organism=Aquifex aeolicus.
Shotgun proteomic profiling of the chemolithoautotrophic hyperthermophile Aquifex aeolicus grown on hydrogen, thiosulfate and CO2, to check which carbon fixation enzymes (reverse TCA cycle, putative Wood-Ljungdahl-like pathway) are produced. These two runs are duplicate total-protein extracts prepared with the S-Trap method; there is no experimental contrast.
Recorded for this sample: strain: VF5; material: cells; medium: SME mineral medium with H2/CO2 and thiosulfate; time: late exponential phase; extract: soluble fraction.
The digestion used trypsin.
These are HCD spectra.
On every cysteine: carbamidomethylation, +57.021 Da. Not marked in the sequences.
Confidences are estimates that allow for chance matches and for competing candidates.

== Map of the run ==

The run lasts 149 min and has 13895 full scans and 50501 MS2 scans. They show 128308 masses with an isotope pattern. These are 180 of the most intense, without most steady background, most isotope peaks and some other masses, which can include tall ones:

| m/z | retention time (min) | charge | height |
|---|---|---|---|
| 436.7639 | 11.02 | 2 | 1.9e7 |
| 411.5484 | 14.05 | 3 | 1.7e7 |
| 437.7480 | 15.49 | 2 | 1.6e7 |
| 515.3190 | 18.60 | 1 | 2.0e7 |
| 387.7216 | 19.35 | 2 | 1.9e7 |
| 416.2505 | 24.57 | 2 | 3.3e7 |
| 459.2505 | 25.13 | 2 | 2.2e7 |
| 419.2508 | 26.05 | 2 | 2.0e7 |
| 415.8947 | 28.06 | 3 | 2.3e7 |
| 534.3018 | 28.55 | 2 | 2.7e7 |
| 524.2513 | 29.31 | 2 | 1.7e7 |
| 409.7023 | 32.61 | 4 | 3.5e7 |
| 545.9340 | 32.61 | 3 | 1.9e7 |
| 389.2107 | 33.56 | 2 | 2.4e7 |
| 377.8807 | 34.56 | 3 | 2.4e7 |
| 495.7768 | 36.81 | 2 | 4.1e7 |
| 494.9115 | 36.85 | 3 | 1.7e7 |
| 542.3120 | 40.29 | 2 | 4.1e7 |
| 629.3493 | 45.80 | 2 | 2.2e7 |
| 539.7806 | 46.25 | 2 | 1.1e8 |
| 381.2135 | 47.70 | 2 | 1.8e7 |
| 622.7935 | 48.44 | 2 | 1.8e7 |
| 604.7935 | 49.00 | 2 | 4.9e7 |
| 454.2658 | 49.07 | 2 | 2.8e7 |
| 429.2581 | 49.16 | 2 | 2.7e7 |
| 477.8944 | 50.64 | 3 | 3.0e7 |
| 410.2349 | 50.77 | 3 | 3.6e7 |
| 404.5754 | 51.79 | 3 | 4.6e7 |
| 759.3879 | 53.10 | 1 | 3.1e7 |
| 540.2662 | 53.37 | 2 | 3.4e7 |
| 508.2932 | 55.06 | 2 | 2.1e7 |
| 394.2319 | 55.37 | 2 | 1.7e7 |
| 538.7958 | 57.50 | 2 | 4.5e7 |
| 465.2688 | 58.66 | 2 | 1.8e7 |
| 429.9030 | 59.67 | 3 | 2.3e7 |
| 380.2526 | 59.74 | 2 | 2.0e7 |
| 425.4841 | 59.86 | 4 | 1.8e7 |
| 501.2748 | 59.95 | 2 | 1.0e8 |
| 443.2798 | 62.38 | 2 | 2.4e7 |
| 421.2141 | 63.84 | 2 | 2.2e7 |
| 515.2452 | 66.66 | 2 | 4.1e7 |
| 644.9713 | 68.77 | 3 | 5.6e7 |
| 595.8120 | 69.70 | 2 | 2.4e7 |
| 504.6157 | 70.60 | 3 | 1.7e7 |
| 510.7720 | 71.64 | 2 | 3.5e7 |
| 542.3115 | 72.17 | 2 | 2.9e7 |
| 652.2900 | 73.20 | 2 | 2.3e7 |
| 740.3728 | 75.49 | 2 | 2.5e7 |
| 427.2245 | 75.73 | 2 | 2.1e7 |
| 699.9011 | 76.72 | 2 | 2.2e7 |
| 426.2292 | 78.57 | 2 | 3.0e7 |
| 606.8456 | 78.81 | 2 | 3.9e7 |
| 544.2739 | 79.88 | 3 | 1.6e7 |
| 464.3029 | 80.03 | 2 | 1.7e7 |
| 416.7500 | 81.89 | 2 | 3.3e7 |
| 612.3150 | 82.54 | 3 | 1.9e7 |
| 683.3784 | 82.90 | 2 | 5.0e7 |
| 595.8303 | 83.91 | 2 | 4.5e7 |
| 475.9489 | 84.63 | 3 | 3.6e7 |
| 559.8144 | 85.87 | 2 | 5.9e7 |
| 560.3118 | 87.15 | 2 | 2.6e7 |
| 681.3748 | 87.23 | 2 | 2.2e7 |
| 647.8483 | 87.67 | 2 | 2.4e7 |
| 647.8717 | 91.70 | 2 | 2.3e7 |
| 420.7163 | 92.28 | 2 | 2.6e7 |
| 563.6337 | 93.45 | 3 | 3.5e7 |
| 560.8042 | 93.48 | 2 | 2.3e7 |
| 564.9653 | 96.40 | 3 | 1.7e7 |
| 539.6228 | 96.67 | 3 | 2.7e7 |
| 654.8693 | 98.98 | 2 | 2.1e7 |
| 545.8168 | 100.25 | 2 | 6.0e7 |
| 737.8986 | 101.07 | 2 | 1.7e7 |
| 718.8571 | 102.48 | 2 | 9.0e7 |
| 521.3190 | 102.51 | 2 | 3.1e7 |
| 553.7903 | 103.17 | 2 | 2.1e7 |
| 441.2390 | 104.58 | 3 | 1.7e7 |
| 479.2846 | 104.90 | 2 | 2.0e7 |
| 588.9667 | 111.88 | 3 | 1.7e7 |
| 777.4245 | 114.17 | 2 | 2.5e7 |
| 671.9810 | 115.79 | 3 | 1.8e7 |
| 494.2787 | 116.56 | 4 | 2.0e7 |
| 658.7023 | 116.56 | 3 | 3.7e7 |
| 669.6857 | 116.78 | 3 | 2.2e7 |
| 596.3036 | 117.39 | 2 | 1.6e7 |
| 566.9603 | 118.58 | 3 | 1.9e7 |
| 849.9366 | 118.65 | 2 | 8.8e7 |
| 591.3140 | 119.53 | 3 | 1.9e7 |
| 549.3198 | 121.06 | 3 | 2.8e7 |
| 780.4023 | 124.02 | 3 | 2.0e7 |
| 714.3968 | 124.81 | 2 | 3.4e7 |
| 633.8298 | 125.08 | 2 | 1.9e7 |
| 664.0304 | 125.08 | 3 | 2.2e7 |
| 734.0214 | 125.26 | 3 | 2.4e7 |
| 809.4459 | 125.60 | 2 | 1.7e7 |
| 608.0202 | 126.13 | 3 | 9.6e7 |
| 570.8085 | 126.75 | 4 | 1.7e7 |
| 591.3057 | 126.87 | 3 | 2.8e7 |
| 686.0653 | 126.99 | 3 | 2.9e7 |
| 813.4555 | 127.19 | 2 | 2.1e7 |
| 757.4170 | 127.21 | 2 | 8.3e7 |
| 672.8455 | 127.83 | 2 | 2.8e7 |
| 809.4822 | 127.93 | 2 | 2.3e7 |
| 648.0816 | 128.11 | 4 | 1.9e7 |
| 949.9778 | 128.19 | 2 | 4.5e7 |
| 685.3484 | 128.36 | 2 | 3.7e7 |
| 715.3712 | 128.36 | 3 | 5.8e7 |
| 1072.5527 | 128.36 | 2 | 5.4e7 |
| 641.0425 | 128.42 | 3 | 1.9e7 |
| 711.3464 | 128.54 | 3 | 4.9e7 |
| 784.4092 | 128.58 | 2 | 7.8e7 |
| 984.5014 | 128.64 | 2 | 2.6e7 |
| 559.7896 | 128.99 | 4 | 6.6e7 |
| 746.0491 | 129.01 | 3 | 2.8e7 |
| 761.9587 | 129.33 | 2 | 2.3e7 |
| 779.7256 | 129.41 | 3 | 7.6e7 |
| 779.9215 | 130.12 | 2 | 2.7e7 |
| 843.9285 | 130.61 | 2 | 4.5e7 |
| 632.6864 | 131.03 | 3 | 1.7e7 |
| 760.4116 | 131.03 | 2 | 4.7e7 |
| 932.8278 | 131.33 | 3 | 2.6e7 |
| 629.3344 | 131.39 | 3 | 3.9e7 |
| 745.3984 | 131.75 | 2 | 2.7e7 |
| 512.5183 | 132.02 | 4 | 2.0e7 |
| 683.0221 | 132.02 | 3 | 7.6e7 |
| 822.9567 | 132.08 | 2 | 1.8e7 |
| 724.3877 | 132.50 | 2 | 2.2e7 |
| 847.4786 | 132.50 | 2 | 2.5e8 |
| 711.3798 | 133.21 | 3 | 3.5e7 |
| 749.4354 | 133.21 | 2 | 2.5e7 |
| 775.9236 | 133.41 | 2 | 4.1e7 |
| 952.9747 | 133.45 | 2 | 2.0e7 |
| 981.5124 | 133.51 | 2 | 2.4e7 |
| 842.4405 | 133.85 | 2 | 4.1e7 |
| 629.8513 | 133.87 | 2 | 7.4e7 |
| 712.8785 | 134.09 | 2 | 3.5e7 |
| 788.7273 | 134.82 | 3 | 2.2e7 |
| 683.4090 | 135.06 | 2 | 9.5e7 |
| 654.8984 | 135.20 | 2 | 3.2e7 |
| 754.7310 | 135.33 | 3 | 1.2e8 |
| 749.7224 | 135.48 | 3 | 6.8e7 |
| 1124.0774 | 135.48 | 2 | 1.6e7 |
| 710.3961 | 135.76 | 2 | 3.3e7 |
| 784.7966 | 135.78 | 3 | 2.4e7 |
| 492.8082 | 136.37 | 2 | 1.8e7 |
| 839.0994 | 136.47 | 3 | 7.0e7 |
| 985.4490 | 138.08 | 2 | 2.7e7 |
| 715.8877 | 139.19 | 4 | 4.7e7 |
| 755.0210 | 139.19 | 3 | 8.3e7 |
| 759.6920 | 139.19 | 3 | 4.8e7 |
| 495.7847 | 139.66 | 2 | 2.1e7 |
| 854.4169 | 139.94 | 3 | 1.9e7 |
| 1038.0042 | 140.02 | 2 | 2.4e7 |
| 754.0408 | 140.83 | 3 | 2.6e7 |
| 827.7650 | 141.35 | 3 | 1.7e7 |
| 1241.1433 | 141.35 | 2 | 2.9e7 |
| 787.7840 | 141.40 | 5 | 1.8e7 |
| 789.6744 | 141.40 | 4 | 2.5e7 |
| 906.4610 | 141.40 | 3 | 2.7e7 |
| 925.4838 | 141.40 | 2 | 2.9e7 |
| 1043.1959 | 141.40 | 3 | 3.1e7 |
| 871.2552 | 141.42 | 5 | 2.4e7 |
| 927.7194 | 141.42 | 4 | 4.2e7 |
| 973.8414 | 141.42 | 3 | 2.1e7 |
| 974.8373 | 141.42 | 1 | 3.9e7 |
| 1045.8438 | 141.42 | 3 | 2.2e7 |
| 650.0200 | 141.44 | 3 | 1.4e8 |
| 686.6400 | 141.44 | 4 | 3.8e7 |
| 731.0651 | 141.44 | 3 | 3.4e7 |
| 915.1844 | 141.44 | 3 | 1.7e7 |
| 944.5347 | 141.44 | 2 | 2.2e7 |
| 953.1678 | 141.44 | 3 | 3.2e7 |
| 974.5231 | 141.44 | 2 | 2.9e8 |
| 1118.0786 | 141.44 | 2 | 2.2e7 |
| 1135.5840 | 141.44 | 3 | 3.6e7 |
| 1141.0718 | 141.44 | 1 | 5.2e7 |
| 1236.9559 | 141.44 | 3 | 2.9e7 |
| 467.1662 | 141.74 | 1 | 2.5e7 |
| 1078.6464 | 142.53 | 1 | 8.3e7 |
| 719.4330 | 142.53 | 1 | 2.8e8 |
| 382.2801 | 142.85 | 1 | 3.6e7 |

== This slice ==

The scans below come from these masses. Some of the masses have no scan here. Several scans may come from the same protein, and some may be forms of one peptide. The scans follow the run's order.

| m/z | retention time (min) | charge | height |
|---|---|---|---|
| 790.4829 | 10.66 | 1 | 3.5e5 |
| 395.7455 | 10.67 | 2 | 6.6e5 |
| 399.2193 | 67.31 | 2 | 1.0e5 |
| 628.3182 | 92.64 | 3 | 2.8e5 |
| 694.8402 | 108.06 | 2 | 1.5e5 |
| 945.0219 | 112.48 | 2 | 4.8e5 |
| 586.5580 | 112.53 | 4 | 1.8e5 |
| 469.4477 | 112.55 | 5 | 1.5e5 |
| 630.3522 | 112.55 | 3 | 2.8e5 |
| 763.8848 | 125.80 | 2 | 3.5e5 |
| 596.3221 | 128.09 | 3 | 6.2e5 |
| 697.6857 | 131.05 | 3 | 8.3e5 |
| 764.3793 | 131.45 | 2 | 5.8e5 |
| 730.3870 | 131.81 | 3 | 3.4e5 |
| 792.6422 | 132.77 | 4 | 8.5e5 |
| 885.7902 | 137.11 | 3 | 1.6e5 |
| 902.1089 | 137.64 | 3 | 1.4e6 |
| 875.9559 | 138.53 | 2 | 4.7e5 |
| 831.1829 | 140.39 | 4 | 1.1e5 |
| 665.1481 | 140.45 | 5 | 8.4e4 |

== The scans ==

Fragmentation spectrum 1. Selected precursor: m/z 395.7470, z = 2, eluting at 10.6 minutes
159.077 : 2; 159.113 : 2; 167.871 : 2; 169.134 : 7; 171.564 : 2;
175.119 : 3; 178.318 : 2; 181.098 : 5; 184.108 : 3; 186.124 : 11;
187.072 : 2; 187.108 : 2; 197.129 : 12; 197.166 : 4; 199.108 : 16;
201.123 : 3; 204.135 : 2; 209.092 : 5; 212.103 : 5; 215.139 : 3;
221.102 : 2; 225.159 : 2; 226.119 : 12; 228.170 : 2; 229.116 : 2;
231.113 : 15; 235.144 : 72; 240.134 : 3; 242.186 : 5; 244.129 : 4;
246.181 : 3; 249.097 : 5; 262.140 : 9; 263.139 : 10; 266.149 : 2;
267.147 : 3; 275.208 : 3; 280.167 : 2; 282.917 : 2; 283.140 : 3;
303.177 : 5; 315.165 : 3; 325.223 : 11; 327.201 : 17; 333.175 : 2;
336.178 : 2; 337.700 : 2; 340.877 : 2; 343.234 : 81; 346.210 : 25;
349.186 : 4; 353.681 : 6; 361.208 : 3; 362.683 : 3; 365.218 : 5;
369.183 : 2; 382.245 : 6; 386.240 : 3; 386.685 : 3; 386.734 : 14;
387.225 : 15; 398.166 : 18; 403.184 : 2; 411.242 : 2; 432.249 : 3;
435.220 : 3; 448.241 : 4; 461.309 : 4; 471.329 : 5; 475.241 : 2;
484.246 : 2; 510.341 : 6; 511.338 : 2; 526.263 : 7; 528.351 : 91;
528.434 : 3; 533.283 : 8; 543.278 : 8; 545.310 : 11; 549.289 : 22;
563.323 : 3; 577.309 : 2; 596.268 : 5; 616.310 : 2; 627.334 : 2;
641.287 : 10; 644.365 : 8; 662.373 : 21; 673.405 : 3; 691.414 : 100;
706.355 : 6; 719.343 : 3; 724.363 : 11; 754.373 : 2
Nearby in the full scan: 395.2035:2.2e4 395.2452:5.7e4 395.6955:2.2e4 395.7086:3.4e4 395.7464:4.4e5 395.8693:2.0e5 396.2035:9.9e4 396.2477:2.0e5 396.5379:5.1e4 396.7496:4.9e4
Sequence: VYGKPVK
Certainty: very likely, 90%
What each peak is: 246.18 -> y2, 343.23 -> y3, 471.33 -> y4, 528.35 -> y5, 691.41 -> y6, 346.21 -> y6^2+, 263.14 -> b2, 545.31 -> b5, 228.17 -> y2-18, 325.22 -> y3-18, 337.70 -> y6-17^2+, 235.14 -> a2, 169.13 -> int(PV-28), 186.12 -> int(GK), 197.13 -> int(PV), 349.19 -> int(YGK), 382.25 -> int(GKPV)
Looks chimeric with: KLTSVDK, charge 2, m/z 395.74; its peaks: 242.19 -> b2, 262.14 -> y2, 361.21 -> y3, 448.24 -> y4, 549.29 -> y5, 644.37 -> b6, 662.37 -> y6

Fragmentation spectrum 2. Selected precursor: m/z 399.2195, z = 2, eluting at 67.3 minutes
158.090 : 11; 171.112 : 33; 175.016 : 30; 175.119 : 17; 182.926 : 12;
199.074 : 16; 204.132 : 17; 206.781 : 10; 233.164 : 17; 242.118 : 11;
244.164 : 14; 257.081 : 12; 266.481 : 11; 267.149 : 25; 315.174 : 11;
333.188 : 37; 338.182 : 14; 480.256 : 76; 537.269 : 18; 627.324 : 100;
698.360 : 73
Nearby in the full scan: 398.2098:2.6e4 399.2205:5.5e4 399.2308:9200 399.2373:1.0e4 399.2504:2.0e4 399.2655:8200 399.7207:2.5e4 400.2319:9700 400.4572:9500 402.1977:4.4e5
Sequence: VAFFTGR
Certainty: near certain, 99%
What each peak is: 175.12 -> y1, 333.19 -> y3, 480.26 -> y4, 627.32 -> y5, 698.36 -> y6, 171.11 -> b2, 158.09 -> y1-17, 315.17 -> y3-18

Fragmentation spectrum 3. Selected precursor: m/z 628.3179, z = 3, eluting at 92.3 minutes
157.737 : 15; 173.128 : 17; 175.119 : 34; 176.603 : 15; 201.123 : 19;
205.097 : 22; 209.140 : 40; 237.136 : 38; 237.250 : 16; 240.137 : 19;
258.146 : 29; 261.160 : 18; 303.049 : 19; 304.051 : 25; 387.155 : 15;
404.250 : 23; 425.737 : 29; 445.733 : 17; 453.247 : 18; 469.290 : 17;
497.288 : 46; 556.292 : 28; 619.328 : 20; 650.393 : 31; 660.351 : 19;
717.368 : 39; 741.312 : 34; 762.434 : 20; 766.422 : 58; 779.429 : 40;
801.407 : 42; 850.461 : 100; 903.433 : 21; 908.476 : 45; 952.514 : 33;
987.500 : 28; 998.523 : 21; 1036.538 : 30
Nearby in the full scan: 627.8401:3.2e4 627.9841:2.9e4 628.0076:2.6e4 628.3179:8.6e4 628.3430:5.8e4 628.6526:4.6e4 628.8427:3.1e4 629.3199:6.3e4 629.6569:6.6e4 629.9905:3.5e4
Sequence: HVFIYGEGAEEFVKEK via the M+1 peak
Certainty: near certain, 99%
What each peak is: 404.25 -> y3, 650.39 -> y5, 779.43 -> y6, 908.48 -> y7, 1036.54 -> y9, 237.14 -> b2, 497.29 -> b4, 660.35 -> b5, 717.37 -> b6, 903.43 -> b8, 258.15 -> y2-18, 445.73 -> y7-18^2+, 209.14 -> a2, 469.29 -> a4, 387.16 -> int(EGAE)

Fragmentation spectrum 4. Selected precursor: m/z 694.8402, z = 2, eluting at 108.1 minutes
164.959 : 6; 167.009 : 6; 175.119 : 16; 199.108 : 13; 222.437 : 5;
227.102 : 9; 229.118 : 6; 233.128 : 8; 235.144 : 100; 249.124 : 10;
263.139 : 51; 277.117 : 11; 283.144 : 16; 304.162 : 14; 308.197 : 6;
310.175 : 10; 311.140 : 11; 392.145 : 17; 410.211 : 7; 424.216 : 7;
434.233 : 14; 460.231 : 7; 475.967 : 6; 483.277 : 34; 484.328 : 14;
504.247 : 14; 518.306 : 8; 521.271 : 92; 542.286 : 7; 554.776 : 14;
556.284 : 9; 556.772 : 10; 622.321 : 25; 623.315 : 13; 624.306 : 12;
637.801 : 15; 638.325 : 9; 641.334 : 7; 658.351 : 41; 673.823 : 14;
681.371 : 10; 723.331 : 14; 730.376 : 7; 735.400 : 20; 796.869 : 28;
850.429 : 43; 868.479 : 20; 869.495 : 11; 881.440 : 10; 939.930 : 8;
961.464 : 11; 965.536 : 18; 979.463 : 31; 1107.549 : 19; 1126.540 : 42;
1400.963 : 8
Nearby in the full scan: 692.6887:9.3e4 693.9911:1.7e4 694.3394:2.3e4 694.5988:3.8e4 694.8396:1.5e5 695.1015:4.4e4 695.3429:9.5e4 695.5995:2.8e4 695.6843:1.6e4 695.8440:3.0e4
Sequence: VYFEDLTPNYK
Certainty: near certain, 99%
What each peak is: 310.18 -> y2, 424.22 -> y3, 521.27 -> y4, 622.32 -> y5, 735.40 -> y6, 850.43 -> y7, 979.46 -> y8, 1126.54 -> y9, 263.14 -> b2, 410.21 -> b3, 504.25 -> y4-17, 961.46 -> y8-18, 554.78 -> y9-18^2+, 235.14 -> a2, 199.11 -> int(TP), 229.12 -> int(DL), 249.12 -> int(FE-28), 277.12 -> int(FE), 283.14 -> int(YF-28), 311.14 -> int(YF), 392.15 -> int(FED)

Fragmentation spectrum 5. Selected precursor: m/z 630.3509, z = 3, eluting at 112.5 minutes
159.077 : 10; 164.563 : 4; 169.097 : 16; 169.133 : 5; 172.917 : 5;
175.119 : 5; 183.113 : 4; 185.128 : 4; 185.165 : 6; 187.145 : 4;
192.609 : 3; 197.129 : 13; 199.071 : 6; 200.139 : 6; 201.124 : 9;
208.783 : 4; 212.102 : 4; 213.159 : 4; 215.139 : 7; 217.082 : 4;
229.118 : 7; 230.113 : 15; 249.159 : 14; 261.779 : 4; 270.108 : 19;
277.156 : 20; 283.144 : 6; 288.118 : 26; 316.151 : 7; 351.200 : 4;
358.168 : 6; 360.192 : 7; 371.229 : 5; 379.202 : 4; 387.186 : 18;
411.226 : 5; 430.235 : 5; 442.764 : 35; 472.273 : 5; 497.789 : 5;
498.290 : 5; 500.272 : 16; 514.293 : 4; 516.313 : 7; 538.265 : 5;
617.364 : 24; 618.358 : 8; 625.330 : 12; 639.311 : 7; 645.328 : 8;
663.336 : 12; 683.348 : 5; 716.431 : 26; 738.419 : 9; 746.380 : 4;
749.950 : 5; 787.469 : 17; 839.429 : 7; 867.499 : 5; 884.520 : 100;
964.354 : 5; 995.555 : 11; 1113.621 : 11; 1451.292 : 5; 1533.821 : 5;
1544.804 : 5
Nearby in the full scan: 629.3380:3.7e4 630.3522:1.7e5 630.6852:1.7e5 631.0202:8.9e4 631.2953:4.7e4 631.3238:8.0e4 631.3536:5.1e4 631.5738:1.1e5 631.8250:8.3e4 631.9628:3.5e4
Sequence: ASEVLYITQPAVTQQIK
Certainty: near certain, 99%
What each peak is: 516.31 -> y4, 617.36 -> y5, 716.43 -> y6, 787.47 -> y7, 884.52 -> y8, 442.76 -> y8^2+, 1113.62 -> y10, 159.08 -> b2, 288.12 -> b3, 387.19 -> b4, 500.27 -> b5, 663.34 -> b6, 371.23 -> y3-17, 867.50 -> y8-17, 995.56 -> y9-17, 497.79 -> y9-18^2+, 270.11 -> b3-18, 645.33 -> b6-18, 169.10 -> int(PA), 183.11 -> int(VT-18), 185.17 -> int(VL-28), 187.15 -> int(IT-28), 197.13 -> int(IT-18), 199.07 -> int(SE-18), 201.12 -> int(VT), 212.10 -> int(TQ-18), 213.16 -> int(VL), 215.14 -> int(IT), 217.08 -> int(SE), 229.12 -> int(EV), 230.11 -> int(TQ), 249.16 -> int(LY-28), 277.16 -> int(LY), 316.15 -> int(SEV), 625.33 -> int(PAVTQQ), 498.29 -> y9-18^2+ M+1

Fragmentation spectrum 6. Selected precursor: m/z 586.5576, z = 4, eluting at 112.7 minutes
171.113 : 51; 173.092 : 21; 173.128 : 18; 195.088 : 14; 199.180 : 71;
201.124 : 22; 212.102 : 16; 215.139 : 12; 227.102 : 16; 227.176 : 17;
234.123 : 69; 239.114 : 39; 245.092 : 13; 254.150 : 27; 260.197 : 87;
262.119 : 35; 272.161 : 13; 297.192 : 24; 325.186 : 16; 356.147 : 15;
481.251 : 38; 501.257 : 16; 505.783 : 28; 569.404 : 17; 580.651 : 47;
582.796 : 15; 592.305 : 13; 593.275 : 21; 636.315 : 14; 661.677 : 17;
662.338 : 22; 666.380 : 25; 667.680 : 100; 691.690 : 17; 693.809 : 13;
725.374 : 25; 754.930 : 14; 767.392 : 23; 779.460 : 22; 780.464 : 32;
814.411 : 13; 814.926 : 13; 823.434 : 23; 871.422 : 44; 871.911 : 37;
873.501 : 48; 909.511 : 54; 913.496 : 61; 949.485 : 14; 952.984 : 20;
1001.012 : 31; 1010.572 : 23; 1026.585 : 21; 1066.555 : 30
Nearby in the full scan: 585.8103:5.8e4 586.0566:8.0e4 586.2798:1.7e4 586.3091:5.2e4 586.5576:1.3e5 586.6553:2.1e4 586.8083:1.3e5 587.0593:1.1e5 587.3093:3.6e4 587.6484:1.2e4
Sequence: GLTAPEEHTHFLHGLLTNDIK
Certainty: very likely, 90%
What each peak is: 260.20 -> y2, 873.50 -> y8, 1010.57 -> y9, 505.78 -> y9^2+, 823.43 -> y14^2+, 592.31 -> y15^3+, 1001.01 -> y17^2+, 667.68 -> y17^3+, 171.11 -> b2, 272.16 -> b3, 814.93 -> y14-17^2+, 254.15 -> b3-18, 325.19 -> b4-18, 356.15 -> int(PEE)

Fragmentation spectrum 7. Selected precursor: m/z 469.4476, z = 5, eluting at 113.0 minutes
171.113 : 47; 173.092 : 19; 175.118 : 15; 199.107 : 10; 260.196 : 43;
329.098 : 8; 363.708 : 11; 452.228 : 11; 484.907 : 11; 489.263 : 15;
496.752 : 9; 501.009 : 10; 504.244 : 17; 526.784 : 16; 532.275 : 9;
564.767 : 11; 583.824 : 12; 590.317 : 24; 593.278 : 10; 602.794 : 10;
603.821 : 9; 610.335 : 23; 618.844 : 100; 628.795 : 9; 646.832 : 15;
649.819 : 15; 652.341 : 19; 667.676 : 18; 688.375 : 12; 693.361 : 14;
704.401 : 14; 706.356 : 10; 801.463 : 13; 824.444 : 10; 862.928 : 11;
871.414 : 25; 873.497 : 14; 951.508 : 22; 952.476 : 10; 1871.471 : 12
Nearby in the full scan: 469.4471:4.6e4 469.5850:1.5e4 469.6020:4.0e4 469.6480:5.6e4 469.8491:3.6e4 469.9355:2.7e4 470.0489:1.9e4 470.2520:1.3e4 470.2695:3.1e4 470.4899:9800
The same neutral mass as scan 6, at another charge and at about the same time. The peaks in common include that scan's b2, y2, y8 and y17^3+.
Sequence: GLTAPEEHTHFLHGLLTNDIK
Certainty: very likely, 90%
What each peak is: 260.20 -> y2, 489.26 -> y4, 590.32 -> y5, 873.50 -> y8, 704.40 -> y12^2+, 952.48 -> y16^2+, 667.68 -> y17^3+, 171.11 -> b2

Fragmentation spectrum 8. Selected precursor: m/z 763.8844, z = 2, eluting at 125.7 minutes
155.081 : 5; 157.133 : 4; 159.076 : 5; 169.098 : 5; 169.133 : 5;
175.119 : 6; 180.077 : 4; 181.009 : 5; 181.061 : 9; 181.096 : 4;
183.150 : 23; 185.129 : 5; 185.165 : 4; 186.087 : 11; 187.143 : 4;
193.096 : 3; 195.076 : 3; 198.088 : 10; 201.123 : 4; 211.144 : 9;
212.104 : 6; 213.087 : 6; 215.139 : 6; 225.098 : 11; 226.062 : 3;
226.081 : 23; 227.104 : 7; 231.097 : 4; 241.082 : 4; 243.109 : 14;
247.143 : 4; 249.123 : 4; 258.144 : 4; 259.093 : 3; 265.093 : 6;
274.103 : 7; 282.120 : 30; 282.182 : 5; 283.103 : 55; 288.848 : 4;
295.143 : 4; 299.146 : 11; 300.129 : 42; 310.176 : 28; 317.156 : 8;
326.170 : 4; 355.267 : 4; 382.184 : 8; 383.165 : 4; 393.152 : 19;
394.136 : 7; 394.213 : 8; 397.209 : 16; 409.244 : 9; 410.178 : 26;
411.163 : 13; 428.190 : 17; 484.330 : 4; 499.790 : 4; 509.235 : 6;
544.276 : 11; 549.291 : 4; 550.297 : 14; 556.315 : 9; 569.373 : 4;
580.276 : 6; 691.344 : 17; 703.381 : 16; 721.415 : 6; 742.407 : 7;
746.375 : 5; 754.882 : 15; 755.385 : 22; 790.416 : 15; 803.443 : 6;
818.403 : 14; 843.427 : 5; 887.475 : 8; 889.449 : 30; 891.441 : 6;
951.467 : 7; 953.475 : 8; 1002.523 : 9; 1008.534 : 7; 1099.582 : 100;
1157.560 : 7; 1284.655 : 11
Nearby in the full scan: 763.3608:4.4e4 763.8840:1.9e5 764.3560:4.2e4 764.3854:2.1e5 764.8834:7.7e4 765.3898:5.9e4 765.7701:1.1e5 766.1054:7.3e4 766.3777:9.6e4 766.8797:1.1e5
Sequence: QNGQPIADFFVYK
Certainty: near certain, 99%
What each peak is: 310.18 -> y2, 409.24 -> y3, 556.32 -> y4, 703.38 -> y5, 818.40 -> y6, 889.45 -> y7, 1002.52 -> y8, 1099.58 -> y9, 550.30 -> y9^2+, 1284.66 -> y11, 243.11 -> b2, 300.13 -> b3, 428.19 -> b4, 225.10 -> b2-18, 226.08 -> b2-17, 282.12 -> b3-18, 283.10 -> b3-17, 410.18 -> b4-18, 411.16 -> b4-17, 691.34 -> b7-18, 754.88 -> prec-18^2+, 755.39 -> prec-17^2+, 157.13 -> int(IA-28), 183.15 -> int(PI-28), 185.13 -> int(IA), 186.09 -> int(GQ), 211.14 -> int(PI), 247.14 -> int(FV), 282.18 -> int(PIA), 295.14 -> int(FF), 394.21 -> int(FFV), 397.21 -> int(PIAD), 544.28 -> int(PIADF)

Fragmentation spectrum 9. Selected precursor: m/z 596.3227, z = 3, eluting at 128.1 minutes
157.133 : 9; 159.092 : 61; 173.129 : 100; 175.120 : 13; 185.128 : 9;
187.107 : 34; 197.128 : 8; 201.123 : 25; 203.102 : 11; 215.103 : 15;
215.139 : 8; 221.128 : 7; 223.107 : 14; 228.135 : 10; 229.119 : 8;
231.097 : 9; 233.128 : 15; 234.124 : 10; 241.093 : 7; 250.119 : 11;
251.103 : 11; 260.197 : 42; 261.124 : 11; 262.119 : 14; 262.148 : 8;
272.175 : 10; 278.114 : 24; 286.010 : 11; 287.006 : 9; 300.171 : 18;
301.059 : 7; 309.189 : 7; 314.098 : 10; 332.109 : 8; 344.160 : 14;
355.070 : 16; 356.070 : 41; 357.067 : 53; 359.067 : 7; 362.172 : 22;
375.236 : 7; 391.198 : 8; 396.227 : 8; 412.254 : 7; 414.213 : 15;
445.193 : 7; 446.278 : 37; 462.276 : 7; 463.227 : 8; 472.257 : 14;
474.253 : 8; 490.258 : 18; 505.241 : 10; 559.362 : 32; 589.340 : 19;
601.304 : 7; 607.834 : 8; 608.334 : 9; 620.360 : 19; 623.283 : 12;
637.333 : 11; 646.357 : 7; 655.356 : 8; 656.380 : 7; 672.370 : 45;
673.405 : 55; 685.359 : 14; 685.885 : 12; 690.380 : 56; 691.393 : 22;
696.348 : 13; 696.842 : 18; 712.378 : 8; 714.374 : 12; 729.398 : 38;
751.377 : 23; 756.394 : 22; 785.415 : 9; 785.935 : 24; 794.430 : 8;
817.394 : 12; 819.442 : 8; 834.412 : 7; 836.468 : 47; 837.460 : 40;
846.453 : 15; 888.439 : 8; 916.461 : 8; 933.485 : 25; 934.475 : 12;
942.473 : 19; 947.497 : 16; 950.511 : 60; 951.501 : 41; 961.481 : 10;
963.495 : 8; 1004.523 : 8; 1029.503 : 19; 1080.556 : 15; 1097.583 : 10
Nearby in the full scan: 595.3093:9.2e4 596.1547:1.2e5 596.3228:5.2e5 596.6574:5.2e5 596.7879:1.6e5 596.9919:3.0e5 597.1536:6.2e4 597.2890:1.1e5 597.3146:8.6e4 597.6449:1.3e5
Sequence: SLKPYTFNYNLWLK
Certainty: near certain, 99%
What each peak is: 260.20 -> y2, 446.28 -> y3, 559.36 -> y4, 673.41 -> y5, 836.47 -> y6, 950.51 -> y7, 1097.58 -> y8, 201.12 -> b2, 589.34 -> b5, 690.38 -> b6, 837.46 -> b7, 951.50 -> b8, 656.38 -> y5-17, 1080.56 -> y8-17, 785.42 -> y12-17^2+, 672.37 -> b6-18, 819.44 -> b7-18, 933.49 -> b8-18, 934.48 -> b8-17, 173.13 -> a2, 228.14 -> int(NL), 233.13 -> int(PY-28), 234.12 -> int(FN-28), 250.12 -> int(NY-28), 261.12 -> int(PY), 262.12 -> int(FN), 272.18 -> int(LW-28), 278.11 -> int(NY), 300.17 -> int(LW), 344.16 -> int(PYT-18), 362.17 -> int(PYT), 391.20 -> int(YNL), 414.21 -> int(NLW), 505.24 -> int(NYNL), 623.28 -> int(PYTFN), 159.09 -> imm W
Looks chimeric with: YSWAFDLYK, charge 2, m/z 596.79; its peaks: 251.10 -> b2, 685.36 -> y5, 756.39 -> y6, 942.47 -> y7, 1029.50 -> y8

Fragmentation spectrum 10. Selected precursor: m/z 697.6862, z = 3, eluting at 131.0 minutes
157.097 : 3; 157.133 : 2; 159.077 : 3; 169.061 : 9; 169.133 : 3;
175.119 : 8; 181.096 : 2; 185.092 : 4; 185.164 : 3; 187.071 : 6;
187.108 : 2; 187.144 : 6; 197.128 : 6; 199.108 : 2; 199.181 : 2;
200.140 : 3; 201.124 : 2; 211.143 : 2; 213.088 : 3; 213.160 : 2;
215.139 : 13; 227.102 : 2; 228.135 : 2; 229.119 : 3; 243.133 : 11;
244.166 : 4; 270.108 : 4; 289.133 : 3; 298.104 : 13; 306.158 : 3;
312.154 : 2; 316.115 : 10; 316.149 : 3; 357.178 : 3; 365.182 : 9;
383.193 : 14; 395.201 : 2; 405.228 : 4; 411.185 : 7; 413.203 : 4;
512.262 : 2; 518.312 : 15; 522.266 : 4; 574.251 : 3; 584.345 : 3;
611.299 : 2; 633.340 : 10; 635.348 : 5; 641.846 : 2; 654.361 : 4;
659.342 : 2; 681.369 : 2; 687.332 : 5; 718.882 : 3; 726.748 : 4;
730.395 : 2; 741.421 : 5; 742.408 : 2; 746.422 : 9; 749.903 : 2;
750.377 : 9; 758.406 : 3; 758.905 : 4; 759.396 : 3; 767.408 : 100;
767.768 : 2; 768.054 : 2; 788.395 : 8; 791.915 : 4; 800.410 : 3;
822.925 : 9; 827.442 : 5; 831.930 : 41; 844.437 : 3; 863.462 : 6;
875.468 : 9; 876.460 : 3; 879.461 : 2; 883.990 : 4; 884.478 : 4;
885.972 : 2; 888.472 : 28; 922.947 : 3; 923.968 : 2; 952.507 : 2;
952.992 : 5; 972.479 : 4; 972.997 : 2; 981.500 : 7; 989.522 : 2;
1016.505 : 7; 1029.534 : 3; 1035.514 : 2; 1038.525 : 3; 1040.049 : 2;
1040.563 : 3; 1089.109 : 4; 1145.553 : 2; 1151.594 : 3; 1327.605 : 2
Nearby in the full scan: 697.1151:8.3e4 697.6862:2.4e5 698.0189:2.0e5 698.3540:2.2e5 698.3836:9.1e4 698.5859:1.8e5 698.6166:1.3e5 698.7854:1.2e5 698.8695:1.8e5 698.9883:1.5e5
Sequence: EGEIEPERLYELDLVMR
Certainty: near certain, 99%
What each peak is: 175.12 -> y1, 306.16 -> y2, 405.23 -> y3, 518.31 -> y4, 633.34 -> y5, 746.42 -> y6, 875.47 -> y7, 1038.53 -> y8, 654.36 -> y10^2+, 718.88 -> y11^2+, 767.41 -> y12^2+, 831.93 -> y13^2+, 888.47 -> y14^2+, 952.99 -> y15^2+, 981.50 -> y16^2+, 187.07 -> b2, 316.12 -> b3, 289.13 -> y2-17, 758.41 -> y12-18^2+, 822.93 -> y13-18^2+, 879.46 -> y14-18^2+, 973.00 -> y16-17^2+, 169.06 -> b2-18, 298.10 -> b3-18, 411.19 -> b4-18, 1035.51 -> b9-18, 1327.61 -> b11-18, 159.08 -> a2, 185.16 -> int(LV-28), 199.11 -> int(EP-28), 201.12 -> int(LD-28), 213.16 -> int(LV), 215.14 -> int(EI-28), 227.10 -> int(EP), 229.12 -> int(LD), 243.13 -> int(EI), 788.40 -> int(PERLYE), 758.91 -> y12-18^2+ M+1

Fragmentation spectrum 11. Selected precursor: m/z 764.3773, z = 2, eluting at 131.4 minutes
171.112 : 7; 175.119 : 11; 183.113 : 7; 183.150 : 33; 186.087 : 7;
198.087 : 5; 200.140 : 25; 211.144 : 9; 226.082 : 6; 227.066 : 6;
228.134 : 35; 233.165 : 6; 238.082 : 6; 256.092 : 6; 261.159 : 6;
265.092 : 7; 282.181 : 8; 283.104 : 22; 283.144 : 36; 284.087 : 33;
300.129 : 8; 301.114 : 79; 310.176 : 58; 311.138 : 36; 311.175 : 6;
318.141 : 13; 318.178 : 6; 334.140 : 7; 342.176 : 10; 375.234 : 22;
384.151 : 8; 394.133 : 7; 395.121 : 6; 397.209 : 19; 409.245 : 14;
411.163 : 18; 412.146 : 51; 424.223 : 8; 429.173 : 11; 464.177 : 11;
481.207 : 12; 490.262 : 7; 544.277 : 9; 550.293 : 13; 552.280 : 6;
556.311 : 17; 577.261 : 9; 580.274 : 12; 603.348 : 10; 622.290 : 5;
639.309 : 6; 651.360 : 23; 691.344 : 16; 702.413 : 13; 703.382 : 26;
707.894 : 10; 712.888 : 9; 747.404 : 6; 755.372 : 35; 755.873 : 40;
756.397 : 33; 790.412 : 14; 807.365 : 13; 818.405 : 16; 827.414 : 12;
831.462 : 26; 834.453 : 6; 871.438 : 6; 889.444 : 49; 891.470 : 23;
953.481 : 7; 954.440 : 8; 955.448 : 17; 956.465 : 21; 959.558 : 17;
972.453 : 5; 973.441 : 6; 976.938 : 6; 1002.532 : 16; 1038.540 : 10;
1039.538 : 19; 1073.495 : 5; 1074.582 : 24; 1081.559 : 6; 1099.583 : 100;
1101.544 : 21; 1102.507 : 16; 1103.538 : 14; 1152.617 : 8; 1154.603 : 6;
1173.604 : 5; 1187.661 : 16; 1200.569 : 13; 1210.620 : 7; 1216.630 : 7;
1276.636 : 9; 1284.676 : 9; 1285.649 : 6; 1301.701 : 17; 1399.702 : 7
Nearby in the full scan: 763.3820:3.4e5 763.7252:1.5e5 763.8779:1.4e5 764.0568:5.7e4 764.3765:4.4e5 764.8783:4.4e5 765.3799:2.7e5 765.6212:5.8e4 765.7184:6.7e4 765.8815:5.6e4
Against scan 8, the neutral mass is about 0.99 Da heavier. Recurring here: that scan's y4, y5, y6, y7, y8, y9, y9^2+ and y11. Shifted by that mass: that scan's b3 to 301.11, b4 to 429.17.
Sequence: QN(deam)GQPIADFFVYK
Certainty: near certain, 98%
What each peak is: 310.18 -> y2, 409.25 -> y3, 556.31 -> y4, 703.38 -> y5, 818.41 -> y6, 889.44 -> y7, 1002.53 -> y8, 1099.58 -> y9, 550.29 -> y9^2+, 1284.68 -> y11, 1399.70 -> y12, 301.11 -> b3, 429.17 -> b4, 639.31 -> b6, 972.45 -> b9, 871.44 -> y7-18, 1081.56 -> y9-18, 1210.62 -> y10-17, 691.34 -> y12-18^2+, 226.08 -> b2-18, 227.07 -> b2-17, 283.10 -> b3-18, 284.09 -> b3-17, 411.16 -> b4-18, 412.15 -> b4-17, 622.29 -> b6-17, 807.37 -> b8-18, 954.44 -> b9-18, 1200.57 -> b11-18, 755.37 -> prec-18^2+, 755.87 -> prec-17^2+, 183.15 -> int(PI-28), 186.09 -> int(GQ), 211.14 -> int(PI), 282.18 -> int(PIA), 334.14 -> int(ADF), 397.21 -> int(PIAD), 481.21 -> int(ADFF), 544.28 -> int(PIADF)

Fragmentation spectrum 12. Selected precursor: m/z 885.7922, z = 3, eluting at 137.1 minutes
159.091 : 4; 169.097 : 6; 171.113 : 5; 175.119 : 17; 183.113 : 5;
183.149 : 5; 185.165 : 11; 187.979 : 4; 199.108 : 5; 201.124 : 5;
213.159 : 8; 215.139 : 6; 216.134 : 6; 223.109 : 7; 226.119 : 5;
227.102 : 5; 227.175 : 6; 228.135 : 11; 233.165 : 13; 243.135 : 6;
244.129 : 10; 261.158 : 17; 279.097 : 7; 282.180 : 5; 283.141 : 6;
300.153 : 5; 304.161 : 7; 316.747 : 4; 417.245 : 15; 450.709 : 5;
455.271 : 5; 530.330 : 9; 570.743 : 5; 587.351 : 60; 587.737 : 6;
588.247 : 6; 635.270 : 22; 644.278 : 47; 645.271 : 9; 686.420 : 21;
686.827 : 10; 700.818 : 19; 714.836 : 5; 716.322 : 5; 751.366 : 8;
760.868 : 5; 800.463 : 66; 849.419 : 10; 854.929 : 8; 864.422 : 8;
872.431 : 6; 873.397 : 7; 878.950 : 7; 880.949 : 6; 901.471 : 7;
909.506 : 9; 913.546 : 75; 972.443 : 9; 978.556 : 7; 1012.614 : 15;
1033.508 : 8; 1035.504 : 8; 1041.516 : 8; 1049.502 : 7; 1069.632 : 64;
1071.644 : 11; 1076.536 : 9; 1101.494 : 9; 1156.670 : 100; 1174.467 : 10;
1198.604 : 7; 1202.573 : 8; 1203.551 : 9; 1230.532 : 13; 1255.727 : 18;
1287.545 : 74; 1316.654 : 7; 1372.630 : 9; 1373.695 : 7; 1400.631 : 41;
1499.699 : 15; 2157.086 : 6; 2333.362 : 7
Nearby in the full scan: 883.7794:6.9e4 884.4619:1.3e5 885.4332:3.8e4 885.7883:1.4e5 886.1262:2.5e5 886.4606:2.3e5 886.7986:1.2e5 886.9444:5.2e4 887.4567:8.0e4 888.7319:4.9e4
Sequence: IFTGN(deam)SHDVEEGLVSGVLNVGIIER
Certainty: very likely, 90%
What each peak is: 175.12 -> y1, 304.16 -> y2, 417.25 -> y3, 530.33 -> y4, 587.35 -> y5, 686.42 -> y6, 800.46 -> y7, 913.55 -> y8, 1012.61 -> y9, 1069.63 -> y10, 1156.67 -> y11, 1255.73 -> y12, 261.16 -> b2, 972.44 -> b9, 1101.49 -> b10, 1230.53 -> b11, 1287.55 -> b12, 644.28 -> b12^2+, 1400.63 -> b13, 700.82 -> b13^2+, 1499.70 -> b14, 635.27 -> b12-18^2+, 233.17 -> a2, 1372.63 -> a13, 171.11 -> int(GL), 185.17 -> int(LV-28), 213.16 -> int(LV), 215.14 -> int(IE-28), 226.12 -> int(VSG-18), 227.18 -> int(II), 228.14 -> int(LN), 243.14 -> int(IE), 244.13 -> int(VSG), 300.15 -> int(EGL)

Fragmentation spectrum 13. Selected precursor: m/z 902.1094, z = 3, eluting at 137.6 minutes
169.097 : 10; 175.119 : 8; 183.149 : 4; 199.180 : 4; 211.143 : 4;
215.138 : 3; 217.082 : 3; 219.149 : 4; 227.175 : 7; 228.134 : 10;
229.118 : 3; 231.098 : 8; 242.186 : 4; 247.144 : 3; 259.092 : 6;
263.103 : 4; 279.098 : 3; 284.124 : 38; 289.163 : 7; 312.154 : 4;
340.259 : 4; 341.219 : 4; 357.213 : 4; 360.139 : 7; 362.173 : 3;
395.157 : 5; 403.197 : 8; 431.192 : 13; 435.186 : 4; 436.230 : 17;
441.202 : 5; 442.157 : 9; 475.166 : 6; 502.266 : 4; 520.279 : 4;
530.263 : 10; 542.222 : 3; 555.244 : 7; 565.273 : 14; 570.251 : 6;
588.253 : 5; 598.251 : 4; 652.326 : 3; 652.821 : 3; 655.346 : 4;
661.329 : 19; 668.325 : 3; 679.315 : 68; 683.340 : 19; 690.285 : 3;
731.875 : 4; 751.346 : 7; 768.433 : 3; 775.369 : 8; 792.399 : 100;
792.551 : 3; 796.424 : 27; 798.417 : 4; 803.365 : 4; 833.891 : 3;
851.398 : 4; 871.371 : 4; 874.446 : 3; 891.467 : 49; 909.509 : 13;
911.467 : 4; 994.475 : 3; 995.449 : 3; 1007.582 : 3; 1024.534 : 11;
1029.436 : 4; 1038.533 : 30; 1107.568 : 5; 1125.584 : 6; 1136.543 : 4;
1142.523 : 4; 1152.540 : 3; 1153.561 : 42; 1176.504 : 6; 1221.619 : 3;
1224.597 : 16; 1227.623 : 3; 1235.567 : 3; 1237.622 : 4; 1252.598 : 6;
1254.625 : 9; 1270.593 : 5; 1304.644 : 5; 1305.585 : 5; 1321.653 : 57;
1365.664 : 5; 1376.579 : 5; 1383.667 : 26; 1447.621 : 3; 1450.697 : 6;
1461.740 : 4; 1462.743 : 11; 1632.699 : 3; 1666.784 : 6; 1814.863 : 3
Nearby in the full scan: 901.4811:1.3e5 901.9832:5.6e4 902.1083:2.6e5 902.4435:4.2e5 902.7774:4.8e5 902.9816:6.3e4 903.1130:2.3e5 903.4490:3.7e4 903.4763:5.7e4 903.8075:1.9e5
Sequence: IKDYYILDTEEPADFVINEFNR
Certainty: near certain, 99%
What each peak is: 175.12 -> y1, 289.16 -> y2, 436.23 -> y3, 565.27 -> y4, 679.32 -> y5, 792.40 -> y6, 891.47 -> y7, 1038.53 -> y8, 1153.56 -> y9, 1224.60 -> y10, 1321.65 -> y11, 661.33 -> y11^2+, 1450.70 -> y12, 242.19 -> b2, 357.21 -> b3, 520.28 -> b4, 683.34 -> b5, 796.42 -> b6, 909.51 -> b7, 1024.53 -> b8, 1125.58 -> b9, 1254.63 -> b10, 1383.67 -> b11, 1666.78 -> b14, 833.89 -> b14^2+, 775.37 -> y6-17, 874.45 -> y7-17, 1136.54 -> y9-17, 652.33 -> y11-18^2+, 652.82 -> y11-17^2+, 502.27 -> b4-18, 1107.57 -> b9-18, 1365.66 -> b11-18, 655.35 -> a5, 768.43 -> a6, 169.10 -> int(PA), 199.18 -> int(IL-28), 217.08 -> int(DT), 219.15 -> int(FV-28), 227.18 -> int(IL), 228.13 -> int(IN), 229.12 -> int(LD), 231.10 -> int(TE), 247.14 -> int(FV), 259.09 -> int(EE), 263.10 -> int(DF), 279.10 -> int(DY), 284.12 -> int(PAD), 360.14 -> int(TEE), 362.17 -> int(DFV), 431.19 -> int(PADF), 475.17 -> int(DTEE), 530.26 -> int(PADFV), 555.24 -> int(DYYI)

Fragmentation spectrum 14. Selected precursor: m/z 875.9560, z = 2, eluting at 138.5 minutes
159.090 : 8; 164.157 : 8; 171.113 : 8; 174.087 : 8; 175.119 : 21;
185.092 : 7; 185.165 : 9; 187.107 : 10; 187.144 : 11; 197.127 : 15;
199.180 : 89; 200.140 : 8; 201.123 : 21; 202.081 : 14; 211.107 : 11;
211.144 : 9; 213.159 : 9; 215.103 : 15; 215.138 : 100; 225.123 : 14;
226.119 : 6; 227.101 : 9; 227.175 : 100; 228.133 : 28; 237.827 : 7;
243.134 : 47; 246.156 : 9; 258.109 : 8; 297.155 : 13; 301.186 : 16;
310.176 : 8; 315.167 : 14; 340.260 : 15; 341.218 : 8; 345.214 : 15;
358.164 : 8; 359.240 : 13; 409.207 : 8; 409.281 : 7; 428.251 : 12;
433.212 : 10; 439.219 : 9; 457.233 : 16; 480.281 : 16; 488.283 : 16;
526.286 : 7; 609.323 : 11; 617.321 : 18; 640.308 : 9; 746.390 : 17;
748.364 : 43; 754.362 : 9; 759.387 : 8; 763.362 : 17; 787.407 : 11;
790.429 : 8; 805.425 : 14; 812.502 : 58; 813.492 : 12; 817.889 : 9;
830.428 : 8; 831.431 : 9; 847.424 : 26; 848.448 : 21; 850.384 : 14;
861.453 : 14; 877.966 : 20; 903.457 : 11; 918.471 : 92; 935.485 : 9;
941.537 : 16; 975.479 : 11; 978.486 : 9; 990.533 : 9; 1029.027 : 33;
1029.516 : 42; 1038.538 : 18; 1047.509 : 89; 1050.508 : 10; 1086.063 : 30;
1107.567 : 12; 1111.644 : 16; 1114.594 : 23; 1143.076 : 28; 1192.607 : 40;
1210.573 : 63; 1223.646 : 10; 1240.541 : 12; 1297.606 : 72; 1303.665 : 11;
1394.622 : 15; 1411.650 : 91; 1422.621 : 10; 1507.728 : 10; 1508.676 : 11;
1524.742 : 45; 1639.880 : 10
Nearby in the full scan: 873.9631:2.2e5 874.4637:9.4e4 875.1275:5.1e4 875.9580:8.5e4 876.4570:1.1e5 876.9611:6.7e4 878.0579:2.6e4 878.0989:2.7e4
Sequence: LLLNSYEGLMEEIAR
Certainty: near certain, 99%
What each peak is: 175.12 -> y1, 246.16 -> y2, 359.24 -> y3, 488.28 -> y4, 617.32 -> y5, 748.36 -> y6, 861.45 -> y7, 918.47 -> y8, 1047.51 -> y9, 1210.57 -> y10, 1297.61 -> y11, 1411.65 -> y12, 1524.74 -> y13, 227.18 -> b2, 340.26 -> b3, 640.31 -> y11-18^2+, 1394.62 -> y12-17, 754.36 -> y13-17^2+, 199.18 -> a2, 171.11 -> int(GL), 174.09 -> int(NS-28), 200.14 -> int(LN-28), 202.08 -> int(NS), 215.14 -> int(EI-28), 225.12 -> int(EI-18), 228.13 -> int(LN), 243.13 -> int(EI), 297.16 -> int(LNS-18), 315.17 -> int(LNS), 341.22 -> int(LLN), 428.25 -> int(LLNS)

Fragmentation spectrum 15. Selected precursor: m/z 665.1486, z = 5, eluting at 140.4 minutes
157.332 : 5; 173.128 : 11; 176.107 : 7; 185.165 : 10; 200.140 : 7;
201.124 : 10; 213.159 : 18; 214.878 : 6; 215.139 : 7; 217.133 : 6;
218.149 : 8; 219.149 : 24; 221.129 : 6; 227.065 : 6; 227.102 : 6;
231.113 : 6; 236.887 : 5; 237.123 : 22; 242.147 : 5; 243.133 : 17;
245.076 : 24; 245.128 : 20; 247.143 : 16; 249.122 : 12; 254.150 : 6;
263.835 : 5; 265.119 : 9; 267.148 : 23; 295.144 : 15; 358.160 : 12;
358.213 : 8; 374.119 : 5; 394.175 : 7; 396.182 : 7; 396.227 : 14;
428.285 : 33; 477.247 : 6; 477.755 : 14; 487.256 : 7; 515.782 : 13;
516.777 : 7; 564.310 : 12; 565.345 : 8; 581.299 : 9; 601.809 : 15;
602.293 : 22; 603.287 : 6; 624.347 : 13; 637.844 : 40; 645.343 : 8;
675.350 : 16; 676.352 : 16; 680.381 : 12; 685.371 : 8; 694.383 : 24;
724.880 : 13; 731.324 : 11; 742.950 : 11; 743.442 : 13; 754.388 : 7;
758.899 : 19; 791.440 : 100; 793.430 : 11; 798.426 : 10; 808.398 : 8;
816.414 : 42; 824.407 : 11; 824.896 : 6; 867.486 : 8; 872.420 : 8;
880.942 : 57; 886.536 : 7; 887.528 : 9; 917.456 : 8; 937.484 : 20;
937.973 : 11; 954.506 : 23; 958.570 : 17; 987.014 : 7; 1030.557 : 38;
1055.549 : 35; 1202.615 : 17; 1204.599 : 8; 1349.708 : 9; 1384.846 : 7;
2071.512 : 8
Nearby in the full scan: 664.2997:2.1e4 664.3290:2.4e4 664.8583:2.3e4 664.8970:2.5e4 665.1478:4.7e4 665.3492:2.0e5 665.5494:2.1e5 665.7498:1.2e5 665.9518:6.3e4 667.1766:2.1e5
Sequence: KPSDKFVDIPFLEDEIVFFTYPEHPIAK
Certainty: near certain, 99%
What each peak is: 218.15 -> y2, 428.29 -> y4, 565.35 -> y5, 694.38 -> y6, 791.44 -> y7, 396.23 -> y7^2+, 954.51 -> y8, 477.76 -> y8^2+, 1055.55 -> y9, 1202.62 -> y10, 601.81 -> y10^2+, 1349.71 -> y11, 675.35 -> y11^2+, 724.88 -> y12^2+, 917.46 -> b8, 1030.56 -> b9, 515.78 -> b9^2+, 564.31 -> b10^2+, 637.84 -> b11^2+, 758.90 -> b13^2+, 816.41 -> b14^2+, 880.94 -> b15^2+, 937.48 -> b16^2+, 987.01 -> b17^2+, 200.14 -> y2-18, 201.12 -> y2-17, 685.37 -> b6-18, 872.42 -> b15-17^2+, 185.17 -> int(IV-28), 213.16 -> int(IV), 215.14 -> int(LE-28), 217.13 -> int(PF-28), 219.15 -> int(FV-28), 221.13 -> int(FT-28), 227.07 -> int(ED-18), 227.10 -> int(PE), 231.11 -> int(FT-18), 237.12 -> int(TY-28), 243.13 -> int(LE), 245.08 -> int(ED), 245.13 -> int(PF), 247.14 -> int(FV), 249.12 -> int(FT), 265.12 -> int(TY), 267.15 -> int(FF-28), 295.14 -> int(FF), 358.16 -> int(LED), 358.21 -> int(IPF), 374.12 -> int(EDE), 477.25 -> int(EHPI), 487.26 -> int(PFLE), 731.32 -> int(PFLEDE)

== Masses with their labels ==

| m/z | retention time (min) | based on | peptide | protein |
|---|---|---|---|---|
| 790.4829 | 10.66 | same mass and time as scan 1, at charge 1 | VYGKPVK | aq_2005 |
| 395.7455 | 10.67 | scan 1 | VYGKPVK | aq_2005 |
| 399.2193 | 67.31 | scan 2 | VAFFTGR | dmsA |
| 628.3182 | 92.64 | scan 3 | HVFIYGEGAEEFVKEK via the M+1 peak | aq_2005 |
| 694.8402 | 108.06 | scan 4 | VYFEDLTPNYK | aq_2005 |
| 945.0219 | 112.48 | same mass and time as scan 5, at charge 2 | ASEVLYITQPAVTQQIK | lysR1 |
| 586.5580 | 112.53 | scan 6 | GLTAPEEHTHFLHGLLTNDIK | aq_2005 |
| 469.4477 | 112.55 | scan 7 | GLTAPEEHTHFLHGLLTNDIK | aq_2005 |
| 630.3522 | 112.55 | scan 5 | ASEVLYITQPAVTQQIK | lysR1 |
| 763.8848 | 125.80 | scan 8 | QNGQPIADFFVYK | aq_2005 |
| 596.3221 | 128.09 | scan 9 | SLKPYTFNYNLWLK | aq_2005 |
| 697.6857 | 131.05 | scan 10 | EGEIEPERLYELDLVMR | lysR1 |
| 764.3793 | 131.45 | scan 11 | QN(deam)GQPIADFFVYK | aq_2005 |
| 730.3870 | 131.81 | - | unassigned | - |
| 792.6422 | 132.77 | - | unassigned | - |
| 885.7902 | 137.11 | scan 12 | IFTGN(deam)SHDVEEGLVSGVLNVGIIER | lysR1 |
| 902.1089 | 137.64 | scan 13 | IKDYYILDTEEPADFVINEFNR | aq_2005 |
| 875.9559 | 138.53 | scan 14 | LLLNSYEGLMEEIAR | lysR1 |
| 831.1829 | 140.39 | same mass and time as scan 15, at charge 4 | KPSDKFVDIPFLEDEIVFFTYPEHPIAK | lysR1 |
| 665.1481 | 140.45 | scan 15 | KPSDKFVDIPFLEDEIVFFTYPEHPIAK | lysR1 |

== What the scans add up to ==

- Scans 1, 3, 4, 6, 7, 8, 9, 11 and 13: 7 peptides of Uncharacterized protein aq_2005 (aq_2005, O67808). These scans cover residues 13-19, 24-93 and 100-126 of its 149 residues.
- Scans 5, 10, 12, 14 and 15: 5 peptides of Transcriptional regulator (LysR family) (lysR1, O66882). These scans cover residues 22-38, 71-85 and 125-194 of its 303 residues.